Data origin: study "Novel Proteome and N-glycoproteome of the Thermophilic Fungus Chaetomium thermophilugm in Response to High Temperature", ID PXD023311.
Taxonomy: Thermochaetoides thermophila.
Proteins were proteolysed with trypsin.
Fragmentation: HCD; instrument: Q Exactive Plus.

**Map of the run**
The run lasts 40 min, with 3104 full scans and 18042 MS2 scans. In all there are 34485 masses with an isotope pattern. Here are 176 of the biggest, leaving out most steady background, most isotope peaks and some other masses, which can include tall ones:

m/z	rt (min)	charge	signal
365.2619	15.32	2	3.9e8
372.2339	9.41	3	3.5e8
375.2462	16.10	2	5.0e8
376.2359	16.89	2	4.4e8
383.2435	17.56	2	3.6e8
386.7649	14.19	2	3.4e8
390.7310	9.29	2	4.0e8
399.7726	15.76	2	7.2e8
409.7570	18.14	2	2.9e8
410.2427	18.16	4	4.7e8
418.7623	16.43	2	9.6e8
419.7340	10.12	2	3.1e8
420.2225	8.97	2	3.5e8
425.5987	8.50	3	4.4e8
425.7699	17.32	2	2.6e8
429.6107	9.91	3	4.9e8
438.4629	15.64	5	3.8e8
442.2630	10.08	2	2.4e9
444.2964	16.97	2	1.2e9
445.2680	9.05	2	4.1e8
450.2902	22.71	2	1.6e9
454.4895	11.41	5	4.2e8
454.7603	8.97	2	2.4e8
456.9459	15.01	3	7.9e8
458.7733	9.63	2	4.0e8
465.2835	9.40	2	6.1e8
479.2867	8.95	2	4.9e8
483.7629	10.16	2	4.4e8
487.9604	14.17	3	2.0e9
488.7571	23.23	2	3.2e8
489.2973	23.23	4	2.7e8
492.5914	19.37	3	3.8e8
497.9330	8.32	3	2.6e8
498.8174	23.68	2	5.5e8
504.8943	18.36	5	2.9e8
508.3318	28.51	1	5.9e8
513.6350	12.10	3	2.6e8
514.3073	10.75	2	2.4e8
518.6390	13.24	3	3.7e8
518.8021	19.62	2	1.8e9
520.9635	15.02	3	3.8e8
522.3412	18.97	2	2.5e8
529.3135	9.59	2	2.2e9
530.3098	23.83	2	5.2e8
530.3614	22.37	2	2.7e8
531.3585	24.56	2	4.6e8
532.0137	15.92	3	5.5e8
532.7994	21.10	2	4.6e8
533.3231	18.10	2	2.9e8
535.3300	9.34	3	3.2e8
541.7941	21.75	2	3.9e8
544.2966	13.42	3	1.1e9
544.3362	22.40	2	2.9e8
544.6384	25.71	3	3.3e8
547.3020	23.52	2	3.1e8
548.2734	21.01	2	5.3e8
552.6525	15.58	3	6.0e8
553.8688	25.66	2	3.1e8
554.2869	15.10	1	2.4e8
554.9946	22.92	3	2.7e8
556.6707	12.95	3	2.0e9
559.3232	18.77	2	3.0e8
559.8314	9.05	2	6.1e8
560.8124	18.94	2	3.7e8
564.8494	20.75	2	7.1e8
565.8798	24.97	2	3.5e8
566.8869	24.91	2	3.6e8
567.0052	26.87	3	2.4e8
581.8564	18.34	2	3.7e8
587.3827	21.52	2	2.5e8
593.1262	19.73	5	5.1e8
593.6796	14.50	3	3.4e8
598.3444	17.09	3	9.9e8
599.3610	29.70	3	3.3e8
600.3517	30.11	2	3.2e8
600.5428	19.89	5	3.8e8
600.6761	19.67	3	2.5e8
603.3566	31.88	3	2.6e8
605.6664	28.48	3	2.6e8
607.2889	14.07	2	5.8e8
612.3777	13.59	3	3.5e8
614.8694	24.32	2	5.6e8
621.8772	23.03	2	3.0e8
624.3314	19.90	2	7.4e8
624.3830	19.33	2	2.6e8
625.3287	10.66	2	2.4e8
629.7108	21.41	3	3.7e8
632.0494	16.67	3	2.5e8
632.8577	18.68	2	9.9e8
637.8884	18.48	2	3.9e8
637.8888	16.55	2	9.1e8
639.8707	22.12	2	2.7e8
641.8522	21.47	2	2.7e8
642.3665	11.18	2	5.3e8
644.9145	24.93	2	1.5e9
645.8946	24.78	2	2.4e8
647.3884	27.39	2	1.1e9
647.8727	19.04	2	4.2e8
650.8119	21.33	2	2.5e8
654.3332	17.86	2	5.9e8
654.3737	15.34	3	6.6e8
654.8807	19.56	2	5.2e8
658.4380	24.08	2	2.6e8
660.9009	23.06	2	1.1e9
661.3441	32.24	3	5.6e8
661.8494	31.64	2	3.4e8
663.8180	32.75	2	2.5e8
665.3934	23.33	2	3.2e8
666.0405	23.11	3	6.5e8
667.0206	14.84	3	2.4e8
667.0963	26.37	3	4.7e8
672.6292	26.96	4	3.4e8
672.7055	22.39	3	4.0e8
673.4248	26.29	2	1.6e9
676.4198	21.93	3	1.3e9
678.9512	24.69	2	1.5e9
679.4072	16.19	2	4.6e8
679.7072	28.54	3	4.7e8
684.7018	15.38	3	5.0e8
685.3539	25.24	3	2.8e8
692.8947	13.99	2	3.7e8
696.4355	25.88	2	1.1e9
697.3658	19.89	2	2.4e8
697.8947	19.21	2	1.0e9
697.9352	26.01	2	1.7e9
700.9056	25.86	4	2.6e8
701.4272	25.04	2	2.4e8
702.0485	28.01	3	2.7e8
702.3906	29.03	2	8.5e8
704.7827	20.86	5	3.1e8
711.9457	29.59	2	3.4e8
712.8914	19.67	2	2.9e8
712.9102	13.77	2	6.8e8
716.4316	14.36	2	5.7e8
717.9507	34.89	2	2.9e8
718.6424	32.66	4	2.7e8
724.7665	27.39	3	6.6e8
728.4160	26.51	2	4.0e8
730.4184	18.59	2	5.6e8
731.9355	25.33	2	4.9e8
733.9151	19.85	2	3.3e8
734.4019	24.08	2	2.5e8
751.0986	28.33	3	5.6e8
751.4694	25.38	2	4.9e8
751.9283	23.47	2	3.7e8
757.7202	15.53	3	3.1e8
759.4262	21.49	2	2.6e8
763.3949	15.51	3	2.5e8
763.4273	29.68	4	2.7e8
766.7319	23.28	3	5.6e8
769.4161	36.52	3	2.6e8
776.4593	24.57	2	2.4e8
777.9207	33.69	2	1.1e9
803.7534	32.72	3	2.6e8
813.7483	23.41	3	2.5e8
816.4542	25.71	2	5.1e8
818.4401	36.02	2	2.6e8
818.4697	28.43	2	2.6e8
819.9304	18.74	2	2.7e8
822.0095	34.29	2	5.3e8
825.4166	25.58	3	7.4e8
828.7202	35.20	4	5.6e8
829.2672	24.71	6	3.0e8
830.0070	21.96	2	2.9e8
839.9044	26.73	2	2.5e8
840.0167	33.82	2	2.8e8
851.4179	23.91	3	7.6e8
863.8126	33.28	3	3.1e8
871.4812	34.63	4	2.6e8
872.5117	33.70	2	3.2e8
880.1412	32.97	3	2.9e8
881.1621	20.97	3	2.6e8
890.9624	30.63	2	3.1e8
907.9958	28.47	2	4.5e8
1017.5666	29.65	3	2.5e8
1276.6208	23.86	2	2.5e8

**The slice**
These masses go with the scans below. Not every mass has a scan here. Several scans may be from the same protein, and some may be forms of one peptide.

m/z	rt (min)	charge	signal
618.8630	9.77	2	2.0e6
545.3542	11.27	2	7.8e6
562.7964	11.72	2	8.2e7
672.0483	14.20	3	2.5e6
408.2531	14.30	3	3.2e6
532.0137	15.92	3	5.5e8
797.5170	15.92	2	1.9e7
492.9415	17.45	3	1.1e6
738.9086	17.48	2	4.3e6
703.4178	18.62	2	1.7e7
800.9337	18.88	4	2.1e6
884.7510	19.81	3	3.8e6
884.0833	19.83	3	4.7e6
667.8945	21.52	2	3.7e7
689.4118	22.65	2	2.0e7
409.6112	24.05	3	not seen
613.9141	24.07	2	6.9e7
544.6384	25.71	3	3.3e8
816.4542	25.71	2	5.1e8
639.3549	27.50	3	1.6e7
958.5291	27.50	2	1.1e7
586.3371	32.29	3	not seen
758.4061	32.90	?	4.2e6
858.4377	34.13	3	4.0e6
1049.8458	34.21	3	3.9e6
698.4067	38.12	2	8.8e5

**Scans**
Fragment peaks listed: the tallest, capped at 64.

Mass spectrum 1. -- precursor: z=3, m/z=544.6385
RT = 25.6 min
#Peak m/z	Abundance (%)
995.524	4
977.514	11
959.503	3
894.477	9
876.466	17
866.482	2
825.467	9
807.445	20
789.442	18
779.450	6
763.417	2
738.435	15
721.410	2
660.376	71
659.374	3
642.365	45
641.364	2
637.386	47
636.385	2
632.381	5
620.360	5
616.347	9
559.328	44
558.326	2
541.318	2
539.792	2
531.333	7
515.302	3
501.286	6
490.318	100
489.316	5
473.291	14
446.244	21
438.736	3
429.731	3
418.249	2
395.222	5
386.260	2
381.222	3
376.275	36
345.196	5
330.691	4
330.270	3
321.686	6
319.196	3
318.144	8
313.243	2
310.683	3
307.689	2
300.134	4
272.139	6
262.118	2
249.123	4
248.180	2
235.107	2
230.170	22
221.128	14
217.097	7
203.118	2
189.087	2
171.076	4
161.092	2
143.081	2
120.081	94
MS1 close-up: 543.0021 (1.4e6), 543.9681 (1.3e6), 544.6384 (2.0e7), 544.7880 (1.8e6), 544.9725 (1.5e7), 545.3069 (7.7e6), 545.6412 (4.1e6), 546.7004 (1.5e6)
Peak identities:
- 376.28: y1 +K(tmt)
- 490.32: y2 +N
- 637.39: y3 +F
- 319.20: y3^2
- 738.44: y4 +T
- 825.47: y5 +S
- 345.20: b1 +(tmt)-D
- 446.24: b2 +T
- 559.33: b3 +L
- 660.38: b4 +T
- 807.45: b5 +F
- 894.48: b6 +S
- 995.52: b7 +T
- 473.29: y2-NH3
- 620.36: y3-NH3
- 310.68: y3-NH3^2
- 721.41: y4-NH3
- 541.32: b3-H2O
- 642.37: b4-H2O
- 876.47: b6-H2O
- 977.51: b7-H2O
- 418.25: a2
- 531.33: a3
- 632.38: a4
- 779.45: a5
- 866.48: a6
- 161.09: int ST-CO
- 171.08: int ST-H2O
- 189.09: int ST
- 217.10: int FS-H2O
- 221.13: int TF-CO
- 235.11: int FS
- 249.12: int TF
- 262.12: int FN
- 120.08: Imm-F
- 230.17: intact tag
Best match: (tmt)-DTLTFSTFNK(tmt) - 99%

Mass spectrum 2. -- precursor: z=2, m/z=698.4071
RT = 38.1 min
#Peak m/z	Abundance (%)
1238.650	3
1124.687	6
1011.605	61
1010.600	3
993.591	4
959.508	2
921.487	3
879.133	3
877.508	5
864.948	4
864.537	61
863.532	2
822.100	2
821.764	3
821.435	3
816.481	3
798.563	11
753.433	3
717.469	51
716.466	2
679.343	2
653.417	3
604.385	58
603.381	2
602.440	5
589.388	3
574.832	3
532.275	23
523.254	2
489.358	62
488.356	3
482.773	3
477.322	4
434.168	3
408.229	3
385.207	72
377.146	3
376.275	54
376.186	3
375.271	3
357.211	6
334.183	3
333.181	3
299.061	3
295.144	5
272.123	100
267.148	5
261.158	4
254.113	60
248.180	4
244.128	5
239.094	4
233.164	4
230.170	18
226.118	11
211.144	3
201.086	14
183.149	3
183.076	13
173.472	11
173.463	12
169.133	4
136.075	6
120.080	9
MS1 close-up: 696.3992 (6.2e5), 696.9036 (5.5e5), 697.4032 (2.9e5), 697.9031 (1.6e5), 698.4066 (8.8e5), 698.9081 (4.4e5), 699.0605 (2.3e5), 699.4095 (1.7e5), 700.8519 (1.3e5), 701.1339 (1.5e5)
Peak identities:
- 376.28: y1 +K(tmt)
- 489.36: y2 +L
- 604.39: y3 +D
- 717.47: y4 +L
- 864.54: y5 +F
- 1011.61: y6 +F
- 1124.69: y7 +I
- 201.09: b2 +(ac)-AS
- 272.12: b3 +A
- 385.21: b4 +I
- 532.28: b5 +F
- 679.34: b6 +F
- 993.59: y6-H2O
- 183.08: b2-H2O
- 254.11: b3-H2O
- 244.13: a3
- 357.21: a4
- 233.16: int IF-CO
- 261.16: int IF
- 267.15: int FF-CO
- 295.14: int FF
- 376.19: int FLD
- 408.23: int IFF
- 523.25: int FFLD
- 120.08: Imm-F
- 230.17: intact tag
Best match: (ac)-ASAIFFLDLK(tmt) - 99%

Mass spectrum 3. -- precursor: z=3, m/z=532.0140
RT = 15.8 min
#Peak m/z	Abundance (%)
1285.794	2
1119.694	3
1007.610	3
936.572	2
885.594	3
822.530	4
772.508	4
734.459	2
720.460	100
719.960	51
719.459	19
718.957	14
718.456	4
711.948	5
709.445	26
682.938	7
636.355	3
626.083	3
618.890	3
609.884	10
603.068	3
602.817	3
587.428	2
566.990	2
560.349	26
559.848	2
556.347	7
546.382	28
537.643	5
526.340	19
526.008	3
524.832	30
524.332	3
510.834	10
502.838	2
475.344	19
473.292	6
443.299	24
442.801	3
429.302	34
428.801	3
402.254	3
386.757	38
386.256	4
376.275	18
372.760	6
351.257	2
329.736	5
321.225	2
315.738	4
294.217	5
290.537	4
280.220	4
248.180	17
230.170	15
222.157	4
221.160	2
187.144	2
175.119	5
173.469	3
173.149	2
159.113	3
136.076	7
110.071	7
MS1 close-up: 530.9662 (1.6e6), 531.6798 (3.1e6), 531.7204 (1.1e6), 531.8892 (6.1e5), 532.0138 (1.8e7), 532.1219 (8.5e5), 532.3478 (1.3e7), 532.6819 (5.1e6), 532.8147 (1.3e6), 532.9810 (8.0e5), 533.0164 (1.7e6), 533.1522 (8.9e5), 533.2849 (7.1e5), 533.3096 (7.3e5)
Peak identities:
- 376.28: y1 +K(tmt)
- 475.34: y2 +V
- 546.38: y3 +A
- 709.45: y4 +Y
- 822.53: y5 +I
- 936.57: y6 +N
- 1007.61: y7 +A
- 587.43: b1 +(tmt)-K(tmt)
- 294.22: b1^2
- 329.74: b2^2 +A
- 772.51: b3 +N
- 386.76: b3^2
- 885.59: b4 +I
- 443.30: b4^2
- 524.83: b5^2 +Y
- 1119.69: b6 +A
- 560.35: b6^2
- 609.88: b7^2 +V
- 321.23: b2-NH3^2
- 526.01: precursor-H2O^3
- 526.34: precursor-NH3^3
- 136.08: Imm-Y
- 230.17: intact tag
Best match: (tmt)-K(tmt)ANIYAVK(tmt) - 99%

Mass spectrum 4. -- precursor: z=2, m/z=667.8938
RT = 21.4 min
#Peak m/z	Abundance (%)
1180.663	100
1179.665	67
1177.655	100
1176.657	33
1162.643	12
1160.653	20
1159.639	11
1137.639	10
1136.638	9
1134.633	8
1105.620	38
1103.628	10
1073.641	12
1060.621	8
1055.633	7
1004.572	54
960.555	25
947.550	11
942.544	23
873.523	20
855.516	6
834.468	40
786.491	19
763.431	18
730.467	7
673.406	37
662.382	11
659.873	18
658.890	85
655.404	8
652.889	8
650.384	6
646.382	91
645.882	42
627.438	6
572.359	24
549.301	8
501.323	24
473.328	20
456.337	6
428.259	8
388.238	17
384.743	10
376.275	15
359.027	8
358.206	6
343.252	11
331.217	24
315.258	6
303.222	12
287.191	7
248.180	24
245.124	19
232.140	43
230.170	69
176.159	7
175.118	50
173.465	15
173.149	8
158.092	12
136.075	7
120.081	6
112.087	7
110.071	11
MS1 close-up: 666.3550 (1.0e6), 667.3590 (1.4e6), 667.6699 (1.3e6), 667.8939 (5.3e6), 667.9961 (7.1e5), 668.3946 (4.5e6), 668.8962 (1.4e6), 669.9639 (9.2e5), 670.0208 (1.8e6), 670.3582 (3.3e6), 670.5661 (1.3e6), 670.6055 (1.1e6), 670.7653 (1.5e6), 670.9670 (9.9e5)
Peak identities:
- 175.12: y1 +R
- 549.30: y5
- 662.38: y6 +L
- 763.43: y7 +T
- 834.47: y8 +A
- 947.55: y9 +I
- 1004.57: y10 +G
- 331.22: b1 +(tmt)-T
- 388.24: b2 +G
- 501.32: b3 +I
- 572.36: b4 +A
- 673.41: b5 +T
- 786.49: b6 +L
- 873.52: b7 +S
- 960.56: b8 +S
- 1073.64: b9 +L
- 158.09: y1-NH3
- 245.12: y2-NH3
- 358.21: y3-NH3
- 855.52: b7-H2O
- 942.54: b8-H2O
- 1055.63: b9-H2O
- 303.22: a1
- 473.33: a3
- 658.89: precursor-H2O^2
- 112.09: Imm-R-NH3
- 230.17: intact tag
Best match: (tmt)-TGIATLSSLSR - 99%

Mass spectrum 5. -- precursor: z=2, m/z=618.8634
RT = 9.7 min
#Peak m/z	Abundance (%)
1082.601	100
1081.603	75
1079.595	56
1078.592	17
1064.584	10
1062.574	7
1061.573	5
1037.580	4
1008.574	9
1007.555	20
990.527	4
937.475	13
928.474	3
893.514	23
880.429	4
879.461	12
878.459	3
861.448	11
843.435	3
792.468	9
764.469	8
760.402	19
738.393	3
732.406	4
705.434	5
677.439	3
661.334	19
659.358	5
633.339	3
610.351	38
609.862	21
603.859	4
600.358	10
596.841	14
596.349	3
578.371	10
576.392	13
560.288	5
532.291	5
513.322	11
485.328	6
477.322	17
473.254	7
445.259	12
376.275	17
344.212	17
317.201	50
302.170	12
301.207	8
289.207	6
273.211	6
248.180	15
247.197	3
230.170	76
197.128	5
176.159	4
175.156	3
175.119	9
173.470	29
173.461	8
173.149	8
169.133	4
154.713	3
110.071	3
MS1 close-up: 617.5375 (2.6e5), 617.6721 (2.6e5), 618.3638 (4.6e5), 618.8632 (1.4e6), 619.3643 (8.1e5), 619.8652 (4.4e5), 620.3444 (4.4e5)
Peak identities:
- 376.28: y1 +K(tmt)
- 477.32: y2 +T
- 576.39: y3 +V
- 705.43: y4 +E
- 792.47: y5 +S
- 893.51: y6 +T
- 344.21: b1 +(tmt)-N
- 445.26: b2 +T
- 532.29: b3 +S
- 661.33: b4 +E
- 760.40: b5 +V
- 861.45: b6 +T
- 843.44: b6-H2O
- 633.34: a4
- 732.41: a5
- 609.86: precursor-H2O^2
- 610.35: precursor-NH3^2
- 230.17: intact tag
Best match: (tmt)-NTSEVTK(tmt) - 60%; else (tmt)-NESVTTK(tmt) - 30%

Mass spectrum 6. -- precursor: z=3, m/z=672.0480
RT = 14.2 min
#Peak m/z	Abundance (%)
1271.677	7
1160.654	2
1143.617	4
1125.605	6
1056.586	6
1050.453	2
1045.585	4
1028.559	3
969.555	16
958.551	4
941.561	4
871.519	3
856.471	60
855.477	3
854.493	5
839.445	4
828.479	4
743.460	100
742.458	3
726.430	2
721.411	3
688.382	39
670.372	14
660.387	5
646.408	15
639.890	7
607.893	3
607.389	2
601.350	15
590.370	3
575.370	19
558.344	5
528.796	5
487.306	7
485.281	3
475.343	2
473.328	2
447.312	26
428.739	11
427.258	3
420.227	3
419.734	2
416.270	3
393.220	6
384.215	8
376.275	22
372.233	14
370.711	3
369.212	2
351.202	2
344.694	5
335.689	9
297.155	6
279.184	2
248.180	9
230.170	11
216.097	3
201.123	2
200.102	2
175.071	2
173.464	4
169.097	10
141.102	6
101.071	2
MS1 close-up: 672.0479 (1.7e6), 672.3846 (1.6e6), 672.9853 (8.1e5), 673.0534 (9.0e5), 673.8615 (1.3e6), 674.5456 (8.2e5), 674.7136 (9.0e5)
Peak identities:
- 376.28: y1 +K(tmt)
- 447.31: y2 +A
- 575.37: y3 +Q
- 646.41: y4 +A
- 743.46: y5 +P
- 372.23: y5^2
- 871.52: y6 +Q
- 958.55: y7 +S
- 1045.59: y8 +S
- 416.27: b2 +(tmt)-SV
- 487.31: b3 +A
- 601.35: b4 +N
- 688.38: b5 +S
- 856.47: b7 +PA
- 969.56: b8 +L
- 1056.59: b9 +S
- 1143.62: b10 +S
- 1271.68: b11 +Q
- 558.34: y3-NH3
- 726.43: y5-NH3
- 854.49: y6-NH3
- 1028.56: y8-NH3
- 670.37: b5-H2O
- 839.45: b7-NH3
- 1125.61: b10-H2O
- 660.39: a5
- 828.48: a7
- 941.56: a8
- 141.10: int PA-CO
- 169.10: int PA
- 175.07: int SS
- 200.10: int AQ
- 201.12: int LS
- 216.10: int SQ
- 297.16: int QPA
- 369.21: int SPAL
- 101.07: Imm-Q
- 230.17: intact tag
Best match: (tmt)-SVANSPALSSQPAQAK(tmt) - 99%

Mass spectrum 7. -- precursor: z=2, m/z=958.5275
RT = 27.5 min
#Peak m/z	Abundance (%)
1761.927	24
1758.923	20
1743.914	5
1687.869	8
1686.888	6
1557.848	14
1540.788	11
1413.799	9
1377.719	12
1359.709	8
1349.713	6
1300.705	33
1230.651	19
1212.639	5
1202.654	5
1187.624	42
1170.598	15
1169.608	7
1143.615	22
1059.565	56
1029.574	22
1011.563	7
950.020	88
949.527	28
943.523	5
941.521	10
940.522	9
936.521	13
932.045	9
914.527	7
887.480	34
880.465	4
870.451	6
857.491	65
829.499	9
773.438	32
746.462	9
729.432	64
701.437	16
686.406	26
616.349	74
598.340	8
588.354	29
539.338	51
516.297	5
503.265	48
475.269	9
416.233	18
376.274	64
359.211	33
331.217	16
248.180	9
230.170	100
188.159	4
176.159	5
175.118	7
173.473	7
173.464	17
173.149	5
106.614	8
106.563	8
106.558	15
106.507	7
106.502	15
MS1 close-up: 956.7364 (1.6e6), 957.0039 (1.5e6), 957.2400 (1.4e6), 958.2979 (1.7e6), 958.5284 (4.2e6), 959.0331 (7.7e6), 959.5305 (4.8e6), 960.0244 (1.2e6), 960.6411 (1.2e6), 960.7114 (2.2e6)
Peak identities:
- 376.27: y1 +K(tmt)
- 539.34: y2 +Y
- 686.41: y3 +F
- 773.44: y4 +S
- 887.48: y5 +N
- 1059.57: y7 +TA
- 1187.62: y8 +Q
- 1300.71: y9 +L
- 1413.80: y10 +L
- 1557.85: y12 +GS
- 359.21: b1 +(tmt)-E
- 416.23: b2 +G
- 503.27: b3 +S
- 616.35: b4 +L
- 729.43: b5 +L
- 857.49: b6 +Q
- 1029.57: b8 +TA
- 1143.62: b9 +N
- 1230.65: b10 +S
- 1377.72: b11 +F
- 1540.79: b12 +Y
- 870.45: y5-NH3
- 1169.61: y8-H2O
- 1170.60: y8-NH3
- 598.34: b4-H2O
- 940.52: b7-H2O
- 1011.56: b8-H2O
- 1212.64: b10-H2O
- 1359.71: b11-H2O
- 331.22: a1
- 475.27: a3
- 588.35: a4
- 701.44: a5
- 829.50: a6
- 1202.65: a10
- 949.53: precursor-H2O^2
- 950.02: precursor-NH3^2
- 230.17: intact tag
- 941.52: b7-H2O 13C
Best match: (tmt)-EGSLLQTANSFYK(tmt) - 99%

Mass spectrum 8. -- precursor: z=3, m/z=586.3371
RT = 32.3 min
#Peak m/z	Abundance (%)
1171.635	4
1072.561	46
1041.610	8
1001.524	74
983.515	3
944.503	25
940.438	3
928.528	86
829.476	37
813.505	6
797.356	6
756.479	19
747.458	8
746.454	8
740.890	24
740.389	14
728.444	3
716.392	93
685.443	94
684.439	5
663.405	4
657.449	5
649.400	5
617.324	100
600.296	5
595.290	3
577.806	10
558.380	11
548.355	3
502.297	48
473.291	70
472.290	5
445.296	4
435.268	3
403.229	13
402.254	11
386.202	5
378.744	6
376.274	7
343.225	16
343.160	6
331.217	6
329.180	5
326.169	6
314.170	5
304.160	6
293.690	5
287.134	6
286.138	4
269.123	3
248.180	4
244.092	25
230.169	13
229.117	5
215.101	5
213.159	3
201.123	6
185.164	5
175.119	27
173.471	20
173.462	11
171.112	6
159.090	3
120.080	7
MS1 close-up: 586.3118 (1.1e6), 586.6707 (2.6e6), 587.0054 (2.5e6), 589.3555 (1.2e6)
Peak identities:
- 175.12: y1 +R
- 304.16: y2 +E
- 403.23: y3 +V
- 502.30: y4 +V
- 617.32: y5 +D
- 716.39: y6 +V
- 829.48: y7 +L
- 944.50: y8 +D
- 1001.52: y9 +G
- 1072.56: y10 +A
- 1171.64: y11 +V
- 331.22: b1 +(tmt)-T
- 402.25: b2 +A
- 473.29: b3 +A
- 685.44: b5 +LV
- 756.48: b6 +A
- 813.51: b7 +G
- 928.53: b8 +D
- 1041.61: b9 +L
- 287.13: y2-NH3
- 386.20: y3-NH3
- 600.30: y5-NH3
- 983.52: y9-H2O
- 577.81: y11-NH3^2
- 445.30: a3
- 657.45: a5
- 171.11: int VA
- 185.16: int LV-CO
- 201.12: int DL-CO
- 213.16: int LV
- 215.10: int VD
- 229.12: int DL
- 244.09: int AGD
- 286.14: int GDL
- 314.17: int VDV
- 343.16: int VAGD
- 230.17: intact tag
Best match: (tmt)-TAALVAGDLVDVVER - 99%

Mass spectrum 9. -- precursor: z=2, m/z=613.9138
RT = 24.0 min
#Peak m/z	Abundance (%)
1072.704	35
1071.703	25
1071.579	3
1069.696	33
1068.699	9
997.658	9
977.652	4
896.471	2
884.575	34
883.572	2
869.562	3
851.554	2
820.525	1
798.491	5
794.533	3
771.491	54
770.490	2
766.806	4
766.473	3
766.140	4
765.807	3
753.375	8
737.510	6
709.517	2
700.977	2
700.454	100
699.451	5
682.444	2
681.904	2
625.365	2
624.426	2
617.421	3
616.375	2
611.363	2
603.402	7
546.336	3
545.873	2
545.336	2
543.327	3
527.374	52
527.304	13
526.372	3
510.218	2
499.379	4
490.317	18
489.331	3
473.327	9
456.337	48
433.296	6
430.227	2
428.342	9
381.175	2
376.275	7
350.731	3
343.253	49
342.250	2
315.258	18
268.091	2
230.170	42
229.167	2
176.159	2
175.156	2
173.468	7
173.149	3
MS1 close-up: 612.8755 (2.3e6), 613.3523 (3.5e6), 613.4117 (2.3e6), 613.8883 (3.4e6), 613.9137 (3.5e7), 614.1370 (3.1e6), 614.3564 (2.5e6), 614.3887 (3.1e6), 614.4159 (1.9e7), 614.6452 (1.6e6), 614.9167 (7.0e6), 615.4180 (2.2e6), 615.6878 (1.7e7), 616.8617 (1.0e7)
Peak identities:
- 376.28: y1 +K(tmt)
- 433.30: y2 +G
- 490.32: y3 +G
- 603.40: y4 +L
- 700.45: y5 +P
- 350.73: y5^2
- 771.49: y6 +A
- 884.58: y7 +I
- 343.25: b1 +(tmt)-L
- 456.34: b2 +I
- 527.37: b3 +A
- 624.43: b4 +P
- 737.51: b5 +L
- 794.53: b6 +G
- 851.55: b7 +G
- 315.26: a1
- 428.34: a2
- 499.38: a3
- 709.52: a5
- 230.17: intact tag
Best match: (tmt)-LIAPLGGK(tmt) - 99%

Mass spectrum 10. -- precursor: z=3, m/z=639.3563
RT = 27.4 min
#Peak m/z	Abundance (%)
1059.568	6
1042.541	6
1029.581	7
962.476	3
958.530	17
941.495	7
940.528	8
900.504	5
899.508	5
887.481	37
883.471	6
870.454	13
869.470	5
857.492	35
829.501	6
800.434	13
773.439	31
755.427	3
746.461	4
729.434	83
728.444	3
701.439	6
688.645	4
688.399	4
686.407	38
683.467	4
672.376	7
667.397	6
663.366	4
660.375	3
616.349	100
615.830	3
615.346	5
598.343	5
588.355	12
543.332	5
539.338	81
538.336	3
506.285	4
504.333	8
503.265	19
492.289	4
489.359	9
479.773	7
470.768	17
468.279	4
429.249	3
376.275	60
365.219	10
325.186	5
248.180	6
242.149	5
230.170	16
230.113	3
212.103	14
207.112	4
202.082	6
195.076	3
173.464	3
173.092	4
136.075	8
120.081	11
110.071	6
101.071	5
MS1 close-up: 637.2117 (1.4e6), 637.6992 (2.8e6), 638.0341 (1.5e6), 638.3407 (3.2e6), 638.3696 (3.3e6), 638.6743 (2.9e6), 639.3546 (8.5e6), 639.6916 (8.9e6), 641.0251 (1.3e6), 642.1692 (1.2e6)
Same neutral mass as scan 7, in a different charge state and at about the same time. Recurring here: that scan's b6, b8, y1, y2, y3, y4, y5 and y7.
Peak identities:
- 376.28: y1 +K(tmt)
- 539.34: y2 +Y
- 686.41: y3 +F
- 773.44: y4 +S
- 887.48: y5 +N
- 1059.57: y7 +TA
- 503.27: b3 +(tmt)-EGS
- 616.35: b4 +L
- 729.43: b5 +L
- 857.49: b6 +Q
- 1029.58: b8 +TA
- 755.43: y4-H2O
- 869.47: y5-H2O
- 870.45: y5-NH3
- 941.50: y6-NH3
- 1042.54: y7-NH3
- 598.34: b4-H2O
- 940.53: b7-H2O
- 588.36: a4
- 701.44: a5
- 829.50: a6
- 958.53: precursor^2
- 173.09: int TA
- 202.08: int NS
- 212.10: int QT-H2O
- 230.11: int QT
- 242.15: int LQ
- 101.07: Imm-Q
- 120.08: Imm-F
- 136.08: Imm-Y
- 230.17: intact tag
Best match: (tmt)-EGSLLQTANSFYK(tmt) - 99%

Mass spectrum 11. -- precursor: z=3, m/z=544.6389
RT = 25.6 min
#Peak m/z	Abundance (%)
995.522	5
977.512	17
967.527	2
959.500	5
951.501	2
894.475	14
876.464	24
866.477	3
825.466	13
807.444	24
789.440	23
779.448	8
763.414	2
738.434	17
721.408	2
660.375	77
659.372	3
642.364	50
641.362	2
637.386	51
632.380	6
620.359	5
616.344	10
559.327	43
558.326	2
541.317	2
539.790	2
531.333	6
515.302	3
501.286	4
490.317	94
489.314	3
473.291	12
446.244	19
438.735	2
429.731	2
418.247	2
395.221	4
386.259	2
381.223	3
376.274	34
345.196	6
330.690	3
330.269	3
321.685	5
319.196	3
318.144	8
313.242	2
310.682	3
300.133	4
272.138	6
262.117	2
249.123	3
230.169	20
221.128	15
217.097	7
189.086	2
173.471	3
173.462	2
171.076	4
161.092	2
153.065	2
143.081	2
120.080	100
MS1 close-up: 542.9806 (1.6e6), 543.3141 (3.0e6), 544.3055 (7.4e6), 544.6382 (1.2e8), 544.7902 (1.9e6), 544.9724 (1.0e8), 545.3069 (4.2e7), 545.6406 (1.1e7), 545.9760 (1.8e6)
Same precursor as scan 1 and at about the same time. Recurring here: that scan's b6, b7, y1, y2, y3, y3^2, y4 and y5.
Peak identities:
- 376.27: y1 +K(tmt)
- 490.32: y2 +N
- 637.39: y3 +F
- 319.20: y3^2
- 738.43: y4 +T
- 825.47: y5 +S
- 345.20: b1 +(tmt)-D
- 446.24: b2 +T
- 559.33: b3 +L
- 660.38: b4 +T
- 807.44: b5 +F
- 894.48: b6 +S
- 995.52: b7 +T
- 473.29: y2-NH3
- 620.36: y3-NH3
- 310.68: y3-NH3^2
- 721.41: y4-NH3
- 541.32: b3-H2O
- 642.36: b4-H2O
- 876.46: b6-H2O
- 977.51: b7-H2O
- 418.25: a2
- 531.33: a3
- 632.38: a4
- 779.45: a5
- 866.48: a6
- 967.53: a7
- 161.09: int ST-CO
- 171.08: int ST-H2O
- 189.09: int ST
- 221.13: int TF-CO
- 249.12: int TF
- 262.12: int FN
- 120.08: Imm-F
- 230.17: intact tag
Best match: (tmt)-DTLTFSTFNK(tmt) - 99%

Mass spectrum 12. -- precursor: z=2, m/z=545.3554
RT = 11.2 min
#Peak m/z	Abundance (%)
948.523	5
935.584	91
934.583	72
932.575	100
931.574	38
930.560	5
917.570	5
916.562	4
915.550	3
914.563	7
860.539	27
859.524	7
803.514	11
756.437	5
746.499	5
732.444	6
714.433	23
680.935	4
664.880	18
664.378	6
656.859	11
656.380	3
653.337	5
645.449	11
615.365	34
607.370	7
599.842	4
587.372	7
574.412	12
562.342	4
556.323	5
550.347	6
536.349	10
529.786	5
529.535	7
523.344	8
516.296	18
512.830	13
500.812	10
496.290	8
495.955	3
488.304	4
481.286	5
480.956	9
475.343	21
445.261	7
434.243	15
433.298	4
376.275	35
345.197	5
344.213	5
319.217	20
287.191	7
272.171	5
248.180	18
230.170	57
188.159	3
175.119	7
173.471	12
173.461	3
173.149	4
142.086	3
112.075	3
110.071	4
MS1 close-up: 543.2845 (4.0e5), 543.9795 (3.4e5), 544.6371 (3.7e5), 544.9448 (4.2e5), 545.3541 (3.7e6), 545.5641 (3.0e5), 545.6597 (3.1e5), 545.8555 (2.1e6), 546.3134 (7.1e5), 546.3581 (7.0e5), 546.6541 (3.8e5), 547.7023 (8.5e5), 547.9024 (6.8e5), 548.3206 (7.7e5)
Peak identities:
- 376.28: y1 +K(tmt)
- 475.34: y2 +V
- 574.41: y3 +V
- 645.45: y4 +A
- 746.50: y5 +T
- 803.51: y6 +G
- 287.19: b1 +(tmt)-G
- 344.21: b2 +G
- 445.26: b3 +T
- 516.30: b4 +A
- 615.37: b5 +V
- 714.43: b6 +V
- 488.30: a4
- 587.37: a5
- 536.35: precursor-H2O^2
- 230.17: intact tag
Best match: (tmt)-GGTAVVK(tmt) - 99%

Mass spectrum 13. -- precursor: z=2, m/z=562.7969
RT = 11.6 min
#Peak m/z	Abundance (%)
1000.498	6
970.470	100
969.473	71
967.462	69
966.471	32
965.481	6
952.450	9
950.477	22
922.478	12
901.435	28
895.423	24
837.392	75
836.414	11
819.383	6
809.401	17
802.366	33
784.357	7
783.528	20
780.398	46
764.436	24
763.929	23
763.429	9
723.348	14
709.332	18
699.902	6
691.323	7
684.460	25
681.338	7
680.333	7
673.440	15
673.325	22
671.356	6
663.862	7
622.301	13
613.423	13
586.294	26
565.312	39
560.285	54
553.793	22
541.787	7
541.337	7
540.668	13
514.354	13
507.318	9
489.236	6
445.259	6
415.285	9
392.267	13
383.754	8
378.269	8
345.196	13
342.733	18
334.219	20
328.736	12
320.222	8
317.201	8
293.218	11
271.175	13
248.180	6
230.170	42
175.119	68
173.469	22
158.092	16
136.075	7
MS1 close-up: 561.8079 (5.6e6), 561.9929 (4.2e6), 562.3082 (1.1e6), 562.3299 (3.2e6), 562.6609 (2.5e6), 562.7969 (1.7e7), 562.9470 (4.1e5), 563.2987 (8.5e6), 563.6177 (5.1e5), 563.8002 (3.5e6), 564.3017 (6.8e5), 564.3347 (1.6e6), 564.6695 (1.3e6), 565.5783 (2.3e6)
Peak identities:
- 175.12: y1 +R
- 565.31: y4 +YNL
- 680.33: y5 +D
- 317.20: b1 +(tmt)-S
- 445.26: b2 +Q
- 560.29: b3 +D
- 723.35: b4 +Y
- 837.39: b5 +N
- 950.48: b6 +L
- 158.09: y1-NH3
- 271.18: y2-NH3
- 819.38: b5-H2O
- 809.40: a5
- 922.48: a6
- 553.79: precursor-H2O^2
- 136.08: Imm-Y
- 230.17: intact tag
Best match: (tmt)-SQDYNLR - 99%

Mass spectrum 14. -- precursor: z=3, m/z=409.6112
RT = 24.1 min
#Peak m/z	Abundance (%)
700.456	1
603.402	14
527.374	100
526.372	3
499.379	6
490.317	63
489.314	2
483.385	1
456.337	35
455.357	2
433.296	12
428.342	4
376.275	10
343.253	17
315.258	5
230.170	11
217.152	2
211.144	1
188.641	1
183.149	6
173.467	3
The same neutral mass as scan 9, in a different charge state and at about the same time. Recurring here: that scan's b1, b2, b3, y1, y2, y3, y4 and y5.
Peak identities:
- 376.28: y1 +K(tmt)
- 188.64: y1^2
- 433.30: y2 +G
- 217.15: y2^2
- 490.32: y3 +G
- 603.40: y4 +L
- 700.46: y5 +P
- 343.25: b1 +(tmt)-L
- 456.34: b2 +I
- 527.37: b3 +A
- 315.26: a1
- 428.34: a2
- 499.38: a3
- 183.15: int PL-CO
- 211.14: int PL
- 230.17: intact tag
Best match: (tmt)-LIAPLGGK(tmt) - 99%

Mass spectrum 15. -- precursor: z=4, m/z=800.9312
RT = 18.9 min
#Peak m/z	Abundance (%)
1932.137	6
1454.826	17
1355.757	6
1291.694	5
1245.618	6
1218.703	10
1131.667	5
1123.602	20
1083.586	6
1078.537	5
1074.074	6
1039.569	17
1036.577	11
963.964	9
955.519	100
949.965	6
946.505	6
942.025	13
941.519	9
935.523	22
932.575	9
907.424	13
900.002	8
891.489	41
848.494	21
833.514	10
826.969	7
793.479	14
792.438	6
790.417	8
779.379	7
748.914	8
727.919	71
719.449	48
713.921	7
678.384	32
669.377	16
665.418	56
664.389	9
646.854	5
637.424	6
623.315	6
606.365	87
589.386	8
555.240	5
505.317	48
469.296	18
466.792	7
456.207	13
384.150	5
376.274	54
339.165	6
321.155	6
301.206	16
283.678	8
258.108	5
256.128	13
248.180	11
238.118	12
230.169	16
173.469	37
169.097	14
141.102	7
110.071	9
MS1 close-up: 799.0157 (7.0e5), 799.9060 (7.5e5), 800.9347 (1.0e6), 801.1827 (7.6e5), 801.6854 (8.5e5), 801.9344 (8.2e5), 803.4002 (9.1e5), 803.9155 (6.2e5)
Peak identities:
- 376.27: y1 +K(tmt)
- 505.32: y2 +E
- 606.37: y3 +T
- 719.45: y4 +L
- 848.49: y5 +E
- 935.52: y6 +S
- 1036.58: y7 +T
- 1123.60: y8 +S
- 1291.69: y10 +PA
- 301.21: b1 +(tmt)-A
- 469.30: b3 +PA
- 665.42: b5 +PV
- 833.51: b7 +PA
- 932.58: b8 +V
- 1131.67: b10 +AQ
- 1218.70: b11 +S
- 1355.76: b12 +H
- 678.38: b12^2
- 1454.83: b13 +V
- 727.92: b13^2
- 826.97: b15^2 +PT
- 891.49: b16^2 +E
- 955.52: b17^2 +Q
- 1039.57: b19^2 +PA
- 669.38: b12-H2O^2
- 946.51: b17-H2O^2
- 1074.07: b20-H2O^2
- 637.42: a5
- 141.10: int PA-CO
- 169.10: int PA
- 238.12: int PAS-H2O
- 256.13: int PAS
- 258.11: int EQ
- 456.21: int PTEQ
- 110.07: Imm-H
- 230.17: intact tag
Best match: (tmt)-APAPVPAVAQSHVPTEQPASTSELTEK(tmt) - 99%

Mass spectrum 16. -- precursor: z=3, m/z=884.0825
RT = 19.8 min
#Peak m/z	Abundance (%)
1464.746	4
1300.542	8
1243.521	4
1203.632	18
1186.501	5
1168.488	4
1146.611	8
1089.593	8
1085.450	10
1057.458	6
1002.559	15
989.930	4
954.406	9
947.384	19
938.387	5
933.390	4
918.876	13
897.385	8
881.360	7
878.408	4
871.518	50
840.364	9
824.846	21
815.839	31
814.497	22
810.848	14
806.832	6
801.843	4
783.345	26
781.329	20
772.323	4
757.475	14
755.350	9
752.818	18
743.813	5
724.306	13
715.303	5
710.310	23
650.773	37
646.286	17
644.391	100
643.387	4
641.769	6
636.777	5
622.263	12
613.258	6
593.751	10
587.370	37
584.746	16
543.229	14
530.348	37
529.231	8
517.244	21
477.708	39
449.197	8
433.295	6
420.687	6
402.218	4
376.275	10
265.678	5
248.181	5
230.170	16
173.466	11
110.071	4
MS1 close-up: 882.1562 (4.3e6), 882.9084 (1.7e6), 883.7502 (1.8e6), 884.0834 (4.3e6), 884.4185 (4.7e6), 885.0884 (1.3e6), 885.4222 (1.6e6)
Peak identities:
- 376.28: y1 +K(tmt)
- 433.30: y2 +G
- 530.35: y3 +P
- 265.68: y3^2
- 587.37: y4 +G
- 644.39: y5 +G
- 757.48: y6 +I
- 814.50: y7 +G
- 871.52: y8 +G
- 1002.56: y9 +M
- 1089.59: y10 +S
- 1146.61: y11 +G
- 1203.63: y12 +G
- 1464.75: y15 +GGF
- 402.22: b2 +(tmt)-GD
- 517.24: b3 +D
- 646.29: b4 +E
- 783.35: b5 +H
- 840.36: b6 +G
- 420.69: b6^2
- 897.39: b7 +G
- 449.20: b7^2
- 954.41: b8 +G
- 477.71: b8^2
- 1085.45: b9 +M
- 543.23: b9^2
- 1186.50: b10 +T
- 593.75: b10^2
- 1243.52: b11 +G
- 622.26: b11^2
- 1300.54: b12 +G
- 650.77: b12^2
- 724.31: b13^2 +F
- 752.82: b14^2 +G
- 781.33: b15^2 +G
- 824.85: b16^2 +S
- 918.88: b18^2 +MG
- 947.38: b19^2 +G
- 1168.49: b10-H2O
- 584.75: b10-H2O^2
- 613.26: b11-H2O^2
- 641.77: b12-H2O^2
- 715.30: b13-H2O^2
- 743.81: b14-H2O^2
- 772.32: b15-H2O^2
- 815.84: b16-H2O^2
- 881.36: b17-H2O^2
- 938.39: b19-H2O^2
- 755.35: a5
- 1057.46: a9
- 878.41: precursor-NH3^3
- 110.07: Imm-H
- 230.17: intact tag
Best match: (tmt)-GDDEHGGGMTGGFGGSMGGIGGPGK(tmt) - 99%

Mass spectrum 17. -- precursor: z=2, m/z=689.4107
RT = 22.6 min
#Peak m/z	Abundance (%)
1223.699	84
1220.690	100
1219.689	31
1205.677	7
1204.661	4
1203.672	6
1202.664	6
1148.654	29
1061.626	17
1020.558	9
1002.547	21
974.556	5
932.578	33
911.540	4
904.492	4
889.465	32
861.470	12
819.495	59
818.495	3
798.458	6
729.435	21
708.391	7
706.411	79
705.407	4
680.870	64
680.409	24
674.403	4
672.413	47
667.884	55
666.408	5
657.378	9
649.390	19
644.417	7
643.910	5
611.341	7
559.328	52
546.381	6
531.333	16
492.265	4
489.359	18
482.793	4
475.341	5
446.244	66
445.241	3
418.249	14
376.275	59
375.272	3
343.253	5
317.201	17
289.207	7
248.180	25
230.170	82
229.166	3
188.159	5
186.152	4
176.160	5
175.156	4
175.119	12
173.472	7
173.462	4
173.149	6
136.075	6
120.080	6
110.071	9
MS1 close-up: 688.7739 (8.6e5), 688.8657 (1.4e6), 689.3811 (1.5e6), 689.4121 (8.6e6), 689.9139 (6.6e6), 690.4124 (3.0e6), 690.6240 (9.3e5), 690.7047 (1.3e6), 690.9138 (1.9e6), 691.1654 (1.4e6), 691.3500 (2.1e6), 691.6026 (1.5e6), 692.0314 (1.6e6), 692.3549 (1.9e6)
Peak identities:
- 376.28: y1 +K(tmt)
- 489.36: y2 +I
- 649.39: y3 +C(cam)
- 706.41: y4 +G
- 819.50: y5 +L
- 932.58: y6 +I
- 1061.63: y7 +E
- 317.20: b1 +(tmt)-S
- 446.24: b2 +E
- 559.33: b3 +I
- 672.41: b4 +L
- 729.44: b5 +G
- 889.47: b6 +C(cam)
- 1002.55: b7 +I
- 289.21: a1
- 418.25: a2
- 531.33: a3
- 644.42: a4
- 861.47: a6
- 974.56: a7
- 680.41: precursor-H2O^2
- 230.17: intact tag
Best match: (tmt)-SEILGC(cam)IK(tmt) - 99%

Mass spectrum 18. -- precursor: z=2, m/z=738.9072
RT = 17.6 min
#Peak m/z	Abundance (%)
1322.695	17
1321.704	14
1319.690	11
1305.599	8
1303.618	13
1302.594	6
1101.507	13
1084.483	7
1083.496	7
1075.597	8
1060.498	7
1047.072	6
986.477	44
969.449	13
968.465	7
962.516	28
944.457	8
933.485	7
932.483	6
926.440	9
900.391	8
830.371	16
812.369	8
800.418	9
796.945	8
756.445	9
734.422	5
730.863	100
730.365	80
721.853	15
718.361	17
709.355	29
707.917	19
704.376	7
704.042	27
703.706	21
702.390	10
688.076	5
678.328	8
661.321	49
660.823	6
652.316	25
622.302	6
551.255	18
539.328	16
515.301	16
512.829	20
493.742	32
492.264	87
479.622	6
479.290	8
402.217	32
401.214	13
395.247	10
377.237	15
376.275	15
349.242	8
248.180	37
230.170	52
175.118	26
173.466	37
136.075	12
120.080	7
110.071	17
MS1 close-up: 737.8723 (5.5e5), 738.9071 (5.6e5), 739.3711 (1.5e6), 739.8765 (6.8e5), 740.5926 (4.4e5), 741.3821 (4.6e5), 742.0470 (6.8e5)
Peak identities:
- 376.28: y1 +K(tmt)
- 734.42: y5
- 962.52: y7 +PM
- 1075.60: y8 +I
- 402.22: b2 +(tmt)-GD
- 515.30: b3 +I
- 230.17: intact tag
Best match: (tmt)-GDIPMSAAEK(tmt) - 90%

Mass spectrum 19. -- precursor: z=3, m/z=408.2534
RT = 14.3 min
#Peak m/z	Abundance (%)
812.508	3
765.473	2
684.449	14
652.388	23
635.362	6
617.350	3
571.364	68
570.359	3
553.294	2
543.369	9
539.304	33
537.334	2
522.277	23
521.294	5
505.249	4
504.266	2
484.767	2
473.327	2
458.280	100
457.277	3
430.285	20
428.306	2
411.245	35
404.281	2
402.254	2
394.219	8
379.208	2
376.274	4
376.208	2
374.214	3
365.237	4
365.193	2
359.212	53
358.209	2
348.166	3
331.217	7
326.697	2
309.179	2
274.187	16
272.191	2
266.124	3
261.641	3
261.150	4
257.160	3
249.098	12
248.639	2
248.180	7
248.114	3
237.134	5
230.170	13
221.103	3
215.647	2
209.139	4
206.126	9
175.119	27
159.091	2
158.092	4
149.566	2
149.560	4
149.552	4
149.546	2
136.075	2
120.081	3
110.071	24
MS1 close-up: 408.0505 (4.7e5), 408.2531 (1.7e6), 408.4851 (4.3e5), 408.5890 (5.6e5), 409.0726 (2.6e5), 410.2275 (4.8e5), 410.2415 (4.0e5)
Peak identities:
- 175.12: y1 +R
- 274.19: y2 +V
- 411.25: y3 +H
- 206.13: y3^2
- 539.30: y4 +Q
- 652.39: y5 +L
- 326.70: y5^2
- 765.47: y6 +I
- 359.21: b1 +(tmt)-E
- 458.28: b2 +V
- 571.36: b3 +I
- 684.45: b4 +L
- 812.51: b5 +Q
- 158.09: y1-NH3
- 257.16: y2-NH3
- 394.22: y3-NH3
- 521.29: y4-H2O
- 522.28: y4-NH3
- 261.64: y4-NH3^2
- 635.36: y5-NH3
- 331.22: a1
- 430.29: a2
- 543.37: a3
- 402.25: precursor-H2O^3
- 209.14: int HV-CO
- 237.13: int HV
- 266.12: int QH
- 365.19: int QHV
- 379.21: int LQH
- 110.07: Imm-H
- 230.17: intact tag
Best match: (tmt)-EVILQHVR - 99%

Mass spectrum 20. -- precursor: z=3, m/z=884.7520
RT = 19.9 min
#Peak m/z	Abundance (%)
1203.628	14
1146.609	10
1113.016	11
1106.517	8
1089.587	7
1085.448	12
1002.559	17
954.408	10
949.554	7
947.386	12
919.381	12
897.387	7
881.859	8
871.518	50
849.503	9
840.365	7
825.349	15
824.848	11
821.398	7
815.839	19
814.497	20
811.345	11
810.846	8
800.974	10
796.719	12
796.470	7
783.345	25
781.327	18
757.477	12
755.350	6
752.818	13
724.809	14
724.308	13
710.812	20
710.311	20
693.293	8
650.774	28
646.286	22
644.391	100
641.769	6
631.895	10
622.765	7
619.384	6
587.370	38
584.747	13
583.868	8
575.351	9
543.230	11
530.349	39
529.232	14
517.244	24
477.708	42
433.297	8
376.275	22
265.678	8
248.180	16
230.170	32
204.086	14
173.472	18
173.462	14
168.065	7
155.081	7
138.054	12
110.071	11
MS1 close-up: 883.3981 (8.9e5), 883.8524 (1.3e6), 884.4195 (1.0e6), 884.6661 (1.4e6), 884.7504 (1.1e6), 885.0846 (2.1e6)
Peak identities:
- 376.28: y1 +K(tmt)
- 433.30: y2 +G
- 530.35: y3 +P
- 265.68: y3^2
- 587.37: y4 +G
- 644.39: y5 +G
- 757.48: y6 +I
- 814.50: y7 +G
- 871.52: y8 +G
- 1002.56: y9 +M
- 1089.59: y10 +S
- 1146.61: y11 +G
- 1203.63: y12 +G
- 517.24: b3 +(tmt)-GDD
- 646.29: b4 +E
- 783.35: b5 +H
- 840.37: b6 +G
- 897.39: b7 +G
- 954.41: b8 +G
- 477.71: b8^2
- 1085.45: b9 +M
- 543.23: b9^2
- 650.77: b12^2 +TGG
- 724.31: b13^2 +F
- 752.82: b14^2 +G
- 781.33: b15^2 +G
- 824.85: b16^2 +S
- 947.39: b19^2 +MGG
- 584.75: b10-H2O^2
- 641.77: b12-H2O^2
- 815.84: b16-H2O^2
- 755.35: a5
- 155.08: int GP
- 110.07: Imm-H
- 230.17: intact tag
- 724.81: b13^2 13C
- 825.35: b16^2 13C
Best match: (tmt)-GDDEHGGGMTGGFGGSMGGIGGPGK(tmt) with an M+2 precursor - 99%

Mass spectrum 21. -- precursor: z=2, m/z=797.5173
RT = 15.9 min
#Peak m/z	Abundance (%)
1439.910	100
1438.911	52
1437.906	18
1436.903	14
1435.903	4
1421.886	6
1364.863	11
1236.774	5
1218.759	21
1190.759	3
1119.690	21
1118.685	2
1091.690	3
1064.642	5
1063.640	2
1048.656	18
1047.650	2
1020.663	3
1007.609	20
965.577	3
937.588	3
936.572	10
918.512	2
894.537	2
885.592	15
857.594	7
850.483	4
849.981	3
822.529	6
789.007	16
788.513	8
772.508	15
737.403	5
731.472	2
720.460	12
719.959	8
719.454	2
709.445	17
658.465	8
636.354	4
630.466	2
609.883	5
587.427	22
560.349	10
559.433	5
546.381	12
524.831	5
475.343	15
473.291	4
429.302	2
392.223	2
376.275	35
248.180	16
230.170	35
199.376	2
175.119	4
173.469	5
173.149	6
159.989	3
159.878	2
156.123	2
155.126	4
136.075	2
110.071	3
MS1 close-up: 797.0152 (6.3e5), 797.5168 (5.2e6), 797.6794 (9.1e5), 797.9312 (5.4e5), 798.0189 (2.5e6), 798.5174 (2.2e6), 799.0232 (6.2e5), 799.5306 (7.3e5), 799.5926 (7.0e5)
Same neutral mass as scan 3, in a different charge state and at about the same time. Shared peaks include scan 3's b7^2, y1, y2, y3, y4, y5, y6 and y7.
Peak identities:
- 376.28: y1 +K(tmt)
- 475.34: y2 +V
- 546.38: y3 +A
- 709.45: y4 +Y
- 822.53: y5 +I
- 936.57: y6 +N
- 1007.61: y7 +A
- 587.43: b1 +(tmt)-K(tmt)
- 658.47: b2 +A
- 772.51: b3 +N
- 885.59: b4 +I
- 1048.66: b5 +Y
- 524.83: b5^2
- 1119.69: b6 +A
- 560.35: b6^2
- 1218.76: b7 +V
- 609.88: b7^2
- 559.43: a1
- 630.47: a2
- 857.59: a4
- 1020.66: a5
- 1091.69: a6
- 1190.76: a7
- 788.51: precursor-H2O^2
- 789.01: precursor-NH3^2
- 136.08: Imm-Y
- 230.17: intact tag
Best match: (tmt)-K(tmt)ANIYAVK(tmt) - 99%

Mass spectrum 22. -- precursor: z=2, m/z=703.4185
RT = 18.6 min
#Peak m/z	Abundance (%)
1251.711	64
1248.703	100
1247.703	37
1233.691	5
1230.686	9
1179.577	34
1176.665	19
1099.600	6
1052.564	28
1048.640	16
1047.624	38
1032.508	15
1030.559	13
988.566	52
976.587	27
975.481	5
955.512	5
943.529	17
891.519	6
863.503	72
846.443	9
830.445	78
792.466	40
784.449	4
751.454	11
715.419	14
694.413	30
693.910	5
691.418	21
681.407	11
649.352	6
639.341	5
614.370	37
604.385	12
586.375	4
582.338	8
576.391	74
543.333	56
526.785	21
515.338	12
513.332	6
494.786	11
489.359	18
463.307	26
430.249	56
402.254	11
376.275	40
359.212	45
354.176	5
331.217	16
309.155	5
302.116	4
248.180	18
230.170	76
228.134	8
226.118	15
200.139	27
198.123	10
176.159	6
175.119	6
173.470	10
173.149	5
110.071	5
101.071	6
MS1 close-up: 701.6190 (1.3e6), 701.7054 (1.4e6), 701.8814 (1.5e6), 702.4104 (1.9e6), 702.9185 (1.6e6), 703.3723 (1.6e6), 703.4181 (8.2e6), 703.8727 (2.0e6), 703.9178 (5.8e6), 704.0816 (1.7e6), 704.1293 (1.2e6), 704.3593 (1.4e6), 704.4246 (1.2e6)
Peak identities:
- 376.28: y1 +K(tmt)
- 463.31: y2 +S
- 576.39: y3 +L
- 691.42: y4 +D
- 792.47: y5 +T
- 863.50: y6 +A
- 976.59: y7 +I
- 1047.62: y8 +A
- 359.21: b1 +(tmt)-E
- 430.25: b2 +A
- 543.33: b3 +I
- 614.37: b4 +A
- 715.42: b5 +T
- 830.45: b6 +D
- 943.53: b7 +L
- 1030.56: b8 +S
- 331.22: a1
- 402.25: a2
- 515.34: a3
- 586.38: a4
- 694.41: precursor-H2O^2
- 230.17: intact tag
Best match: (tmt)-EAIATDLSK(tmt) - 99%

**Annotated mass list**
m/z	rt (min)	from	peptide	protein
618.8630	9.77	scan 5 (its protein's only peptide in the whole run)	(tmt)-NTSEVTK(tmt) (uncertain)	ADF-H domain-containing protein (G0S3W1), if the peptide is right (rests on one peptide)
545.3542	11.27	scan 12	(tmt)-GGTAVVK(tmt)	UBX domain-containing protein (G0SH90)
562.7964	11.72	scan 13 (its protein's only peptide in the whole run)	(tmt)-SQDYNLR	RNA binding protein (G0S030) (rests on one peptide)
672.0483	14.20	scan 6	(tmt)-SVANSPALSSQPAQAK(tmt)	Proteophosphoglycan 5 (G0S502)
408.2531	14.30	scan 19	(tmt)-EVILQHVR	Peroxisomal ATPase PEX6 (G0SCN5)
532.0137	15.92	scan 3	(tmt)-K(tmt)ANIYAVK(tmt)	Serine-type endopeptidase-like protein (G0RZZ4)
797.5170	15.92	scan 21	(tmt)-K(tmt)ANIYAVK(tmt)	Serine-type endopeptidase-like protein (G0RZZ4)
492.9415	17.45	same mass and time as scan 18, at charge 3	(tmt)-GDIPMSAAEK(tmt)	AP-1 complex subunit mu-1-like protein (G0SD31)
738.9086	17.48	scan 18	(tmt)-GDIPMSAAEK(tmt)	AP-1 complex subunit mu-1-like protein (G0SD31)
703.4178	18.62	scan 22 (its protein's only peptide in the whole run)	(tmt)-EAIATDLSK(tmt)	Putative acetoacetyl-CoA protein (G0S843) (rests on one peptide)
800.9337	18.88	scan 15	(tmt)-APAPVPAVAQSHVPTEQPASTSELTEK(tmt)	Proteophosphoglycan 5 (G0S502)
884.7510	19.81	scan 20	(tmt)-GDDEHGGGMTGGFGGSMGGIGGPGK(tmt) with an M+2 precursor	AP-1 complex subunit mu-1-like protein (G0SD31)
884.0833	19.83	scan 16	(tmt)-GDDEHGGGMTGGFGGSMGGIGGPGK(tmt)	AP-1 complex subunit mu-1-like protein (G0SD31)
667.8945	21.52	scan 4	(tmt)-TGIATLSSLSR	UBX domain-containing protein (G0SH90)
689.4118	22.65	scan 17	(tmt)-SEILGC(cam)IK(tmt)	AP-1 complex subunit mu-1-like protein (G0SD31)
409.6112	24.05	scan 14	(tmt)-LIAPLGGK(tmt)	Protein transport protein SEC24 (G0SB06)
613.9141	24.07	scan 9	(tmt)-LIAPLGGK(tmt)	Protein transport protein SEC24 (G0SB06)
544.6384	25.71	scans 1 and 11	(tmt)-DTLTFSTFNK(tmt)	Serine-type endopeptidase-like protein (G0RZZ4)
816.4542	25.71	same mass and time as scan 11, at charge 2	(tmt)-DTLTFSTFNK(tmt)	Serine-type endopeptidase-like protein (G0RZZ4)
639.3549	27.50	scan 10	(tmt)-EGSLLQTANSFYK(tmt)	Protein transport protein SEC24 (G0SB06)
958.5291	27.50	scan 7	(tmt)-EGSLLQTANSFYK(tmt)	Protein transport protein SEC24 (G0SB06)
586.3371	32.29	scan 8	(tmt)-TAALVAGDLVDVVER	Peroxisomal ATPase PEX6 (G0SCN5)
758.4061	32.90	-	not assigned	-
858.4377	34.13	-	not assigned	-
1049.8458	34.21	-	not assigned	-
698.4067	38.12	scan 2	(ac)-ASAIFFLDLK(tmt)	AP-1 complex subunit mu-1-like protein (G0SD31)

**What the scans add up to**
- Scans 1, 3, 11 and 21: 2 peptides of Serine-type endopeptidase-like protein (CTHT_0008160, G0RZZ4, Chaetomium thermophilum). These scans cover residues 165-174 and 241-248 of its 532 residues.
- Scans 2, 16, 17, 18 and 20: 4 peptides of AP-1 complex subunit mu-1-like protein (CTHT_0050630, G0SD31, Chaetomium thermophilum). These scans cover residues 2-11, 22-31, 191-198 and 367-391 of its 434 residues.
- Scans 4 and 12: 2 peptides of UBX domain-containing protein (CTHT_0069140, G0SH90, Chaetomium thermophilum). These scans cover residues 63-73 and 359-365 of its 367 residues.
- Scans 6 and 15: 2 peptides of Proteophosphoglycan 5 (CTHT_0023600, G0S502, Chaetomium thermophilum). These scans cover residues 54-69 and 283-309 of its 405 residues.
- Scans 7, 9, 10 and 14: 2 peptides of Protein transport protein SEC24 (CTHT_0048450, G0SB06, Chaetomium thermophilum). These scans cover residues 463-470 and 500-512 of its 942 residues.
- Scans 8 and 19: 2 peptides of Peroxisomal ATPase PEX6 (CTHT_0057860, G0SCN5, Chaetomium thermophilum). These scans cover residues 566-573 and 933-947 of its 1503 residues.